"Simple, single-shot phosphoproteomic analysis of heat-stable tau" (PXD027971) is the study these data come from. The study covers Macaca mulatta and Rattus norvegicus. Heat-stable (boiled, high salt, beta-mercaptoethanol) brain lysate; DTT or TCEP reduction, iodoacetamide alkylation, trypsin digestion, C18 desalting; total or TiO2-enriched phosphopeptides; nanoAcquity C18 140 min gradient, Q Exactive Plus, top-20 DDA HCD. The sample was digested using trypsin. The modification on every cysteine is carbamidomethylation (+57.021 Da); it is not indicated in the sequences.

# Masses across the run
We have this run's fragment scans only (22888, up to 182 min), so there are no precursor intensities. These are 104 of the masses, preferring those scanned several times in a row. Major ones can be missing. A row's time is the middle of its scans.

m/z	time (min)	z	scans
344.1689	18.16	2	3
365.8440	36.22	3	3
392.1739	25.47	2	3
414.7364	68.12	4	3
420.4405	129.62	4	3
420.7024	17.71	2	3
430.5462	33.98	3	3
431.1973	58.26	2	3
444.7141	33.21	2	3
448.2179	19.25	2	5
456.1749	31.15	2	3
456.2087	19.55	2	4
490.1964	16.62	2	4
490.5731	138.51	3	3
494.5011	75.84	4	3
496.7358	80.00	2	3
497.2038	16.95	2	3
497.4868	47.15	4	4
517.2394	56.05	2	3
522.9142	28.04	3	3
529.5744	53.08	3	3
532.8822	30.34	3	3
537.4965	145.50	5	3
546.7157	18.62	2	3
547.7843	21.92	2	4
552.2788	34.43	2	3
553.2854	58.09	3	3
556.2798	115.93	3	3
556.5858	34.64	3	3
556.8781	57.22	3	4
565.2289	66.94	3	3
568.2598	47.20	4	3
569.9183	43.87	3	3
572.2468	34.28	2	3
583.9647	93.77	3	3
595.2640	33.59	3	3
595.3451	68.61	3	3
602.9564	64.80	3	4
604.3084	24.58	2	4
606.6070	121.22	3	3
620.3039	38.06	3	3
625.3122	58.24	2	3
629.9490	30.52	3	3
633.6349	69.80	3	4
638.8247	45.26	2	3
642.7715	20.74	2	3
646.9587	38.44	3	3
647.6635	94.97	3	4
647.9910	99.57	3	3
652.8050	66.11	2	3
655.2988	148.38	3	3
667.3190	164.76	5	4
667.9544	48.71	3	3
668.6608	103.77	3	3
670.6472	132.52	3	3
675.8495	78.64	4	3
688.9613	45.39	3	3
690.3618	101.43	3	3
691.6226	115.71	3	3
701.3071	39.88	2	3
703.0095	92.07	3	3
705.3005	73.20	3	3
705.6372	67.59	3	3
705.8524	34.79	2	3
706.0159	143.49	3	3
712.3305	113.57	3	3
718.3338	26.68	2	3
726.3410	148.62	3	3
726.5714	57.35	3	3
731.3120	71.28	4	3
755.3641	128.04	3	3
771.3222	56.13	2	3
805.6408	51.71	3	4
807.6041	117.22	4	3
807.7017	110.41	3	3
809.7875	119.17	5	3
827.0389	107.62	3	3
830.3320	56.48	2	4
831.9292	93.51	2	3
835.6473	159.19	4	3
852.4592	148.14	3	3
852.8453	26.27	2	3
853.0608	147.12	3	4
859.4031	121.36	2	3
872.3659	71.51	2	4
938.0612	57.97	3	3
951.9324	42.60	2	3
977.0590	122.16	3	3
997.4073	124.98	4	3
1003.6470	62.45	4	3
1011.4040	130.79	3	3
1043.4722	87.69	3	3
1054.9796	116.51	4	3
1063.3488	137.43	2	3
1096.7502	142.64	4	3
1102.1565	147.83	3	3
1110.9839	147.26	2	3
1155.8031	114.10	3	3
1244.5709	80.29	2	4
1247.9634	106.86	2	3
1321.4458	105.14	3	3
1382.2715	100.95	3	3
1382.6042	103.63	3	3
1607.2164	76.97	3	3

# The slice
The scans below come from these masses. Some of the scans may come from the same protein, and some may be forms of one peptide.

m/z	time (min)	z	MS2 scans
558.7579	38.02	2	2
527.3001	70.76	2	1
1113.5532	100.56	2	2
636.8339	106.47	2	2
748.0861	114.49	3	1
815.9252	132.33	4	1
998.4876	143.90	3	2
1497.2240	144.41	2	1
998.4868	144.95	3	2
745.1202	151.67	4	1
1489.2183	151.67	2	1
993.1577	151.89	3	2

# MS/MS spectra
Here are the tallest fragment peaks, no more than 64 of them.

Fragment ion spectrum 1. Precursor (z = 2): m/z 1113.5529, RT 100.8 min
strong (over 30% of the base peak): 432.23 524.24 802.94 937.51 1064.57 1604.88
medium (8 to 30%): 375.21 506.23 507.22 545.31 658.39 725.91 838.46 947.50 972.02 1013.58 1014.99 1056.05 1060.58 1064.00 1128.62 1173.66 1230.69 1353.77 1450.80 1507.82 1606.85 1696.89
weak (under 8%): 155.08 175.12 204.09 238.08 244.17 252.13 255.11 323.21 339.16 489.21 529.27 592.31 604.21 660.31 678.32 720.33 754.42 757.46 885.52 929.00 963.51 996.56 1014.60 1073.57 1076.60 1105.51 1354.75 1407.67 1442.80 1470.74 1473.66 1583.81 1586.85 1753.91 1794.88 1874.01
Candidate sequences:
  GQS(+79.97)PTAPGPPKDQGAVLLGPMK (0.99)
Peak labels:
375.21 → y3
432.23 → y4
545.31 → y5
658.39 → y6
757.46 → y7
885.52 → y9
1013.58 → y10
1128.62 → y11
1450.80 → y14
725.91 → y14++
1507.82 → y15
754.42 → y15++
1604.88 → y16
802.94 → y16++
838.46 → y17++
1874.01 → y19
937.51 → y19++
1794.88 → b18
996.56 → y10-NH3
929.00 → y19-NH3++
972.02 → y20-H3PO4++
255.11 → b3-H3PO4
524.24 → b6-H3PO4
604.21 → b6-H2O
678.32 → b8-H3PO4
1583.81 → b17-H3PO4
1696.89 → b18-H3PO4
1753.91 → b19-H3PO4
1064.57 → precursor-H3PO4++
155.08 → PG internal
252.13 → PGP internal
323.21 → PPK internal
592.31 → PGPPKD internal

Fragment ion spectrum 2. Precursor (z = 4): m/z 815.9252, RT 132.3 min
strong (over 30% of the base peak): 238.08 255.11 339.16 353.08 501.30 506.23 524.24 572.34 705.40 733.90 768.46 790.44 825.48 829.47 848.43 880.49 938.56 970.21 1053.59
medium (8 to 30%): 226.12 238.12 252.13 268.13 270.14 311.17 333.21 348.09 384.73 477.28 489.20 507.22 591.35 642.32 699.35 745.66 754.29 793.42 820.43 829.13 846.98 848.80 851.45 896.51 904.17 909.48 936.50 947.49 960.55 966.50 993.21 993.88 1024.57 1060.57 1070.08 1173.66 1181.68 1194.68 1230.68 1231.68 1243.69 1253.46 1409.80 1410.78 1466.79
Candidate sequences:
  GQS(+79.97)PTAPGPPKDQGAVLLGPMKDLGPVAPASVK (0.98)
Peak labels:
333.21 → y3
501.30 → y5
572.34 → y6
768.46 → y8
384.73 → y8++
825.48 → y9
938.56 → y10
1053.59 → y11
1181.68 → y12
591.35 → y12++
705.40 → y14++
1466.79 → y15
733.90 → y15++
790.44 → y16++
846.98 → y17++
960.55 → y20++
1024.57 → y21++
1194.68 → y24++
829.13 → y25+++
880.49 → y27+++
904.17 → y28+++
970.21 → y30+++
353.08 → b3
255.11 → b3-H3PO4
524.24 → b6-H3PO4
226.12 → APG internal
252.13 → PGP internal
270.14 → PTA internal
477.28 → PGPPK internal
642.32 → PMKDLG internal
829.47 → y25+++ M+1

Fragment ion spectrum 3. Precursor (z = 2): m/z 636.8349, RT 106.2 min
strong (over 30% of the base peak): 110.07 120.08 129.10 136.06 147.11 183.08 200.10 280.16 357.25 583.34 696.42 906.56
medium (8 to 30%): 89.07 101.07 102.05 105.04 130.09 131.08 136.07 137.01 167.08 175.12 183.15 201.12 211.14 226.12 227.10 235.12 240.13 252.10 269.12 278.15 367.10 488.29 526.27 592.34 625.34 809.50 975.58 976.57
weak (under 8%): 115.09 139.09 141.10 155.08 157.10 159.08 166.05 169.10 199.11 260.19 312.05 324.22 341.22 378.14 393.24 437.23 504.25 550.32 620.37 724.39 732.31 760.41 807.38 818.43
Candidate sequences:
  AQS(+79.97)PLLPEPLK (0.99)
Peak labels:
147.11 → y1
260.19 → y2
357.25 → y3
583.34 → y5
696.42 → y6
809.50 → y7
906.56 → y8
200.10 → b2
367.10 → b3
129.10 → y1-H2O
130.09 → y1-NH3
975.58 → y9-H3PO4
488.29 → y9-H3PO4++
183.08 → b2-NH3
269.12 → b3-H3PO4
592.34 → b6-H3PO4
818.43 → b8-H3PO4
183.15 → PL-CO internal
199.11 → PE-CO internal
211.14 → PL internal
227.10 → PE internal
324.22 → PLL internal
378.14 → S(+79.97)PL internal
437.23 → LPEP internal
550.32 → PLLPE internal
101.07 → Imm-Q
102.05 → Imm-E

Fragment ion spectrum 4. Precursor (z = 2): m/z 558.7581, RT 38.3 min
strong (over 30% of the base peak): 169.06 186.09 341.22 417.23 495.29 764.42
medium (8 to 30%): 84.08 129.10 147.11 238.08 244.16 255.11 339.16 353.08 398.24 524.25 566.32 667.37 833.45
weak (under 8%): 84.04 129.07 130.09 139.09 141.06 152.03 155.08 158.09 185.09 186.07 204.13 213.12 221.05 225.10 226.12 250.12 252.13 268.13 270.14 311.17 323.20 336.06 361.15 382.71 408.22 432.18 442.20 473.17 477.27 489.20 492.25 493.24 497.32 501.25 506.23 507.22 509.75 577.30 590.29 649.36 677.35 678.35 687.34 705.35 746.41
Against scan 1, the neutral mass is about 1109.59 Da lighter. Moved by the same mass, divided by the ion's charge: that scan's y14 to 341.22 (y3 here), y15 to 398.24 (y4 here), y16 to 495.29 (y5 here), y19 to 764.42 (y8 here), y19++ to 382.71 (y8++ here).
Candidate sequences:
  GQS(+79.97)PTAPGPPK (0.99)
Peak labels:
147.11 → y1
244.16 → y2
341.22 → y3
398.24 → y4
495.29 → y5
566.32 → y6
667.37 → y7
764.42 → y8
382.71 → y8++
186.09 → b2
353.08 → b3
129.10 → y1-H2O
130.09 → y1-NH3
323.20 → y3-H2O
649.36 → y7-H2O
746.41 → y8-H2O
833.45 → y9-H3PO4
417.23 → y9-H3PO4++
169.06 → b2-NH3
255.11 → b3-H3PO4
336.06 → b3-NH3
524.25 → b6-H3PO4
158.09 → a2
155.08 → PG internal
226.12 → APG internal
252.13 → PGP internal
270.14 → PTA internal
84.04 → Imm-Q-NH3
84.08 → Imm-K-NH3

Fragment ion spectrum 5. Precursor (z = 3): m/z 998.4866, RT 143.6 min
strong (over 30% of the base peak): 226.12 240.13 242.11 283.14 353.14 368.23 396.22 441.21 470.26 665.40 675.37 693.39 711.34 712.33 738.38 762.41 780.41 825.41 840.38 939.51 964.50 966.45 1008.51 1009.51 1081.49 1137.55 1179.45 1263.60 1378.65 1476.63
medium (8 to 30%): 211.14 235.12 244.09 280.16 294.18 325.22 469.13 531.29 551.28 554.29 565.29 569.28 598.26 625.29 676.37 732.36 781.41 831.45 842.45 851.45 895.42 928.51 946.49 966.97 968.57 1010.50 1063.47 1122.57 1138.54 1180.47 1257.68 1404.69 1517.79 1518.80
Candidate sequences:
  GPQLPTVSPSPPVM(+15.99)IPTVPHAEYIEGS(+79.97)P (0.90)
Peak labels:
469.13 → y4
1179.45 → y10
1476.63 → y13
283.14 → b3
396.22 → b4
693.39 → b7
780.41 → b8
964.50 → b10
1257.68 → b13
1404.69 → b14
1517.79 → b15
242.11 → y3-H3PO4
1081.49 → y10-H3PO4
1378.65 → y13-H3PO4
675.37 → b7-H2O
762.41 → b8-H2O
946.49 → b10-H2O
368.23 → a4
294.18 → PPV internal
441.21 → PPVM(+15.99) internal
554.29 → PPVM(+15.99)I internal
598.26 → PHAEY internal
625.29 → PSPPVM(+15.99) internal
711.34 → PHAEYI internal
1518.80 → b15 M+1

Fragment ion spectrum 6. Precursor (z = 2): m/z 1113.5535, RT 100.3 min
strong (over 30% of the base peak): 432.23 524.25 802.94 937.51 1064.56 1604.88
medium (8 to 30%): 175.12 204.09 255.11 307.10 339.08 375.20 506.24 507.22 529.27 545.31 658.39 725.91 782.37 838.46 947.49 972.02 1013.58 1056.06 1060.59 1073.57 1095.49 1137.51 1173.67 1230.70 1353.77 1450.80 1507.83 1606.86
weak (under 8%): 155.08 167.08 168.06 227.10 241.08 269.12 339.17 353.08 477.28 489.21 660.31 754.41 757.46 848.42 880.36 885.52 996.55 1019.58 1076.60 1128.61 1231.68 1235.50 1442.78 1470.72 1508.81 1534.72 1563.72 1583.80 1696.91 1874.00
The same precursor as scan 1. The peaks in common include that scan's y14, y14++, y15, y16, y16++, y17++, y19 and y19++.
Candidate sequences:
  GQS(+79.97)PTAPGPPKDQGAVLLGPMK (0.99)
Peak labels:
375.20 → y3
432.23 → y4
545.31 → y5
658.39 → y6
757.46 → y7
885.52 → y9
1013.58 → y10
1128.61 → y11
1450.80 → y14
725.91 → y14++
1507.83 → y15
1604.88 → y16
802.94 → y16++
838.46 → y17++
1874.00 → y19
937.51 → y19++
353.08 → b3
996.55 → y10-NH3
972.02 → y20-H3PO4++
255.11 → b3-H3PO4
524.25 → b6-H3PO4
1470.72 → b16-H3PO4
1583.80 → b17-H3PO4
1696.91 → b18-H3PO4
1064.56 → precursor-H3PO4++
155.08 → PG internal
477.28 → PGPPK internal

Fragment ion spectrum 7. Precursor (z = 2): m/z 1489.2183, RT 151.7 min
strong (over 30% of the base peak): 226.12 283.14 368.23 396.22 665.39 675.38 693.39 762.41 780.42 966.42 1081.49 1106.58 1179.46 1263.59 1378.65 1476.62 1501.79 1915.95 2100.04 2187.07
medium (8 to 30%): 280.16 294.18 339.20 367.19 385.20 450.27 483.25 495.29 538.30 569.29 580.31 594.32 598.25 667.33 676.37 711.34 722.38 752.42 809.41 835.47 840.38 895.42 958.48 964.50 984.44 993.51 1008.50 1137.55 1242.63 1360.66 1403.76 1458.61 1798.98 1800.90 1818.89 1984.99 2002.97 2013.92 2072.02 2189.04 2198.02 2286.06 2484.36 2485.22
Compared with scan 5, the neutral mass is about 16.02 Da lighter. Recurring here: that scan's b3, b4, b7, b8, b10, y10 and y13. Moved by the same mass: scan 5's b15 to 1501.79.
Candidate sequences:
  GPQLPTVSPSPPVMIPTVPHAEYIEGS(+79.97)P (0.90)
Peak labels:
1179.46 → y10
1476.62 → y13
2013.92 → y18
2198.02 → y20
283.14 → b3
396.22 → b4
594.32 → b6
693.39 → b7
780.42 → b8
964.50 → b10
1501.79 → b15
984.44 → y9-H3PO4
1081.49 → y10-H3PO4
1378.65 → y13-H3PO4
1458.61 → y13-H2O
1818.89 → y17-H3PO4
1915.95 → y18-H3PO4
958.48 → y18-H3PO4++
2002.97 → y19-H3PO4
2100.04 → y20-H3PO4
2187.07 → y21-H3PO4
675.38 → b7-H2O
762.41 → b8-H2O
368.23 → a4
665.39 → a7
752.42 → a8
226.12 → PQ internal
294.18 → PPV internal
339.20 → PQL internal
385.20 → PTVS internal
538.30 → PPVMI internal
569.29 → PTVSPS internal
598.25 → PHAEY internal
711.34 → PHAEYI internal

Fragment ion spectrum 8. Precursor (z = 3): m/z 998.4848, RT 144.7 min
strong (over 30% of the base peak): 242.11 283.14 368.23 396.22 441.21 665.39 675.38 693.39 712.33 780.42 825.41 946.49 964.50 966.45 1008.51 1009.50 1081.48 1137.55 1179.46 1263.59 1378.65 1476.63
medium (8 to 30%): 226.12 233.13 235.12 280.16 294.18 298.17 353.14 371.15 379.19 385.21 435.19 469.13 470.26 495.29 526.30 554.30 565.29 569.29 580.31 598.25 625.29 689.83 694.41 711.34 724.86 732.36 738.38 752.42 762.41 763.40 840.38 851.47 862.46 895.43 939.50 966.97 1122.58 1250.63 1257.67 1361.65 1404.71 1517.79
The same precursor as scan 5. Recurring here: that scan's b8, b10, b13, b14, b15, y4, y10 and y13.
Candidate sequences:
  GPQLPTVSPSPPVM(+15.99)IPTVPHAEYIEGS(+79.97)P (0.90)
Peak labels:
469.13 → y4
1179.46 → y10
1476.63 → y13
283.14 → b3
396.22 → b4
693.39 → b7
780.42 → b8
964.50 → b10
1257.67 → b13
1404.71 → b14
1517.79 → b15
242.11 → y3-H3PO4
371.15 → y4-H3PO4
1081.48 → y10-H3PO4
1378.65 → y13-H3PO4
689.83 → y13-H3PO4++
379.19 → b4-NH3
675.38 → b7-H2O
762.41 → b8-H2O
946.49 → b10-H2O
368.23 → a4
665.39 → a7
226.12 → PQ internal
235.12 → PH internal
280.16 → PTV-H2O internal
294.18 → PPV internal
298.17 → PTV internal
385.21 → PTVS internal
435.19 → PHAE internal
441.21 → PPVM(+15.99) internal
554.30 → PPVM(+15.99)I internal
569.29 → PTVSPS internal
598.25 → PHAEY internal
625.29 → PSPPVM(+15.99) internal
711.34 → PHAEYI internal

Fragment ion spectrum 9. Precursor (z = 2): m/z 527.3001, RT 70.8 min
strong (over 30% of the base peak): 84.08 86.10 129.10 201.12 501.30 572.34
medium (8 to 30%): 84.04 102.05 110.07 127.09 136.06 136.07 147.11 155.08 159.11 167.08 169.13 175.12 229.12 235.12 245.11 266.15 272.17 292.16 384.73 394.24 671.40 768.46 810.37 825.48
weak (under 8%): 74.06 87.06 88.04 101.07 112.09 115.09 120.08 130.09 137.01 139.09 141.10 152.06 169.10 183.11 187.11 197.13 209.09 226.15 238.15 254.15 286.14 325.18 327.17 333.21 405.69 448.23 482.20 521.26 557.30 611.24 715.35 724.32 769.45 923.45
Relative to scan 2, this peptide measures about 2207.09 Da lighter. Shared peaks include scan 2's y3, y5, y6, y8, y8++ and y9.
Candidate sequences:
  DLGPVAPASVK (0.99)
Peak labels:
147.11 → y1
333.21 → y3
501.30 → y5
572.34 → y6
671.40 → y7
768.46 → y8
384.73 → y8++
825.48 → y9
229.12 → b2
286.14 → b3
129.10 → y1-H2O
130.09 → y1-NH3
88.04 → a1
201.12 → a2
254.15 → GPV internal
325.18 → GPVA internal
84.08 → Imm-K-NH3
86.10 → Imm-L/I

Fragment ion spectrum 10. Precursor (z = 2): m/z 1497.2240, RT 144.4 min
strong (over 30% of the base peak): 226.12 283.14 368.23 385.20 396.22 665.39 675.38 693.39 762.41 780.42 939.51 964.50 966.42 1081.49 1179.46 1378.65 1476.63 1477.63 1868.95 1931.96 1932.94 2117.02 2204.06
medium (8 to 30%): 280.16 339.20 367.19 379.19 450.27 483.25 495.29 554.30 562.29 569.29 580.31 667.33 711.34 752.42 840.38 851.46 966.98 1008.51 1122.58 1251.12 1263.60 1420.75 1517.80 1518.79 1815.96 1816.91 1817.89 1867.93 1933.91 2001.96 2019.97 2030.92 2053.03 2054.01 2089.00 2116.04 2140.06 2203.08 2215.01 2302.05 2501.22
Same neutral mass as scan 8, at another charge and at about the same time. Recurring here: scan 8's b3, b4, b7, b8, b10, b15, y10 and y13.
Candidate sequences:
  GPQLPTVSPSPPVM(+15.99)IPTVPHAEYIEGS(+79.97)P (0.90)
Peak labels:
1179.46 → y10
1476.63 → y13
283.14 → b3
396.22 → b4
693.39 → b7
780.42 → b8
964.50 → b10
1517.80 → b15
1081.49 → y10-H3PO4
1378.65 → y13-H3PO4
2116.04 → y20-H3PO4
379.19 → b4-NH3
675.38 → b7-H2O
762.41 → b8-H2O
368.23 → a4
665.39 → a7
752.42 → a8
339.20 → PQL internal
385.20 → PTVS internal
554.30 → PPVM(+15.99)I internal
569.29 → PTVSPS internal
711.34 → PHAEYI internal
1477.63 → y13 M+1
1518.79 → b15 M+1

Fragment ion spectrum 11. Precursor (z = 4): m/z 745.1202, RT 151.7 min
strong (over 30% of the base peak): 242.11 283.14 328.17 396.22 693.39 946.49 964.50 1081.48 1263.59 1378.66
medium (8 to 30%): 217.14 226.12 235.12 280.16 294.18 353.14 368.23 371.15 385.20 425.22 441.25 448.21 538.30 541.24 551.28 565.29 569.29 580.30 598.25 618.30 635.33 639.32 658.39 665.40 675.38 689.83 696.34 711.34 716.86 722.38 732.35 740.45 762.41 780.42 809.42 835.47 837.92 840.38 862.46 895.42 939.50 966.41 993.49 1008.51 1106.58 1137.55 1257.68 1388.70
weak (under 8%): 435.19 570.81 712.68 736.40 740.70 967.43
The same neutral mass as scan 7, in a different charge state and at about the same time. Recurring here: that scan's b3, b4, b7, b8 and b10.
Candidate sequences:
  GPQLPTVSPSPPVMIPTVPHAEYIEGS(+79.97)P (0.90)
Peak labels:
283.14 → b3
396.22 → b4
693.39 → b7
780.42 → b8
964.50 → b10
1257.68 → b13
1388.70 → b14
242.11 → y3-H3PO4
371.15 → y4-H3PO4
1081.48 → y10-H3PO4
1378.66 → y13-H3PO4
689.83 → y13-H3PO4++
675.38 → b7-H2O
762.41 → b8-H2O
946.49 → b10-H2O
368.23 → a4
665.40 → a7
294.18 → PPV internal
328.17 → PVM internal
385.20 → PTVS internal
425.22 → PPVM internal
435.19 → PHAE internal
441.25 → PVMI internal
538.30 → PPVMI internal
569.29 → PTVSPS internal
598.25 → PHAEY internal
711.34 → PHAEYI internal

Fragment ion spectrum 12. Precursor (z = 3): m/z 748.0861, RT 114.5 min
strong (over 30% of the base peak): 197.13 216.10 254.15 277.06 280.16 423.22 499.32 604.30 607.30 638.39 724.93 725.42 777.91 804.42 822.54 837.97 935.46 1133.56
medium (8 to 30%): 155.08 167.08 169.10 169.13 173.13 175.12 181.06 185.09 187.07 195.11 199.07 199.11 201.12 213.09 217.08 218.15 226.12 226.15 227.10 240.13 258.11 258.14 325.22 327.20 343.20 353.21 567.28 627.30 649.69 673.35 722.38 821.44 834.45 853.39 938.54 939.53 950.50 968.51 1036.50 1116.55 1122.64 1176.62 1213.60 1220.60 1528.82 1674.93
Candidate sequences:
  SQGPVVPEPTKGQDPIIPALAK (0.90)
Peak labels:
218.15 → y2
499.32 → y5
822.54 → y8
1122.64 → y11
724.93 → y14++
1674.93 → y16
837.97 → y16++
216.10 → b2
201.12 → y2-NH3
199.07 → b2-NH3
254.15 → GPV internal
327.20 → PTK internal
353.21 → GPVV internal
423.22 → VPEP internal
627.30 → PTKGQD internal
725.42 → y14++ M+1

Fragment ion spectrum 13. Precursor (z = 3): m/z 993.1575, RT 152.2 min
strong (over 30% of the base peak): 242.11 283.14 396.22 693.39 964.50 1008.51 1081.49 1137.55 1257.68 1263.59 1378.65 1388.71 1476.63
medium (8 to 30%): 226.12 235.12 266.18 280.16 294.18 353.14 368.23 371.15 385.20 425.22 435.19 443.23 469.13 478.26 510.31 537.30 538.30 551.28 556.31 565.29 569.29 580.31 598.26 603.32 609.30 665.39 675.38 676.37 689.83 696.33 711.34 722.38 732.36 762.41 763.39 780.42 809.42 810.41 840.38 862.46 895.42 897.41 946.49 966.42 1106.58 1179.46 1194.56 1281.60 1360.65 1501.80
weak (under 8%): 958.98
Same neutral mass as scan 11, at another charge and at about the same time. Recurring here: scan 11's b3, b4, b7, b8, b10, b13 and b14.
Candidate sequences:
  GPQLPTVSPSPPVMIPTVPHAEYIEGS(+79.97)P (0.90)
Peak labels:
469.13 → y4
1179.46 → y10
1476.63 → y13
283.14 → b3
396.22 → b4
693.39 → b7
780.42 → b8
964.50 → b10
1257.68 → b13
1388.71 → b14
1501.80 → b15
242.11 → y3-H3PO4
371.15 → y4-H3PO4
1081.49 → y10-H3PO4
1281.60 → y12-H3PO4
1378.65 → y13-H3PO4
689.83 → y13-H3PO4++
675.38 → b7-H2O
762.41 → b8-H2O
763.39 → b8-NH3
946.49 → b10-H2O
368.23 → a4
665.39 → a7
226.12 → PQ internal
235.12 → PH internal
294.18 → PPV internal
385.20 → PTVS internal
425.22 → PPVM internal
435.19 → PHAE internal
443.23 → MIPT internal
478.26 → PSPPV internal
537.30 → PQLPT internal
538.30 → PPVMI internal
569.29 → PTVSPS internal
598.26 → PHAEY internal
603.32 → PTVPHA internal
609.30 → PSPPVM internal
711.34 → PHAEYI internal

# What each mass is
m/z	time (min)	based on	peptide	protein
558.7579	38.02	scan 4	GQS(+79.97)PTAPGPPK	Map6
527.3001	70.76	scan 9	DLGPVAPASVK	Map6
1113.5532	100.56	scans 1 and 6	GQS(+79.97)PTAPGPPKDQGAVLLGPMK	Map6
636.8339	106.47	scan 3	AQS(+79.97)PLLPEPLK	Map6
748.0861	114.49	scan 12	SQGPVVPEPTKGQDPIIPALAK	Map6
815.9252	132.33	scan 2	GQS(+79.97)PTAPGPPKDQGAVLLGPMKDLGPVAPASVK	Map6
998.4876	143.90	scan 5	GPQLPTVSPSPPVM(+15.99)IPTVPHAEYIEGS(+79.97)P	Map6
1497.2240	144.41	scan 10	GPQLPTVSPSPPVM(+15.99)IPTVPHAEYIEGS(+79.97)P	Map6
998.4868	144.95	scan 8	GPQLPTVSPSPPVM(+15.99)IPTVPHAEYIEGS(+79.97)P	Map6
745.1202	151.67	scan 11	GPQLPTVSPSPPVMIPTVPHAEYIEGS(+79.97)P	Map6
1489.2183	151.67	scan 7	GPQLPTVSPSPPVMIPTVPHAEYIEGS(+79.97)P	Map6
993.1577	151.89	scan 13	GPQLPTVSPSPPVMIPTVPHAEYIEGS(+79.97)P	Map6

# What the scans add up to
- Scans 1, 2, 3, 4, 5, 6, 7, 8, 9, 10, 11, 12 and 13: 7 peptides of Microtubule-associated protein 6 (Map6, Q63560, Rattus norvegicus). These scans cover residues 679-711, 734-744, 842-863 and 925-952 of its 952 residues.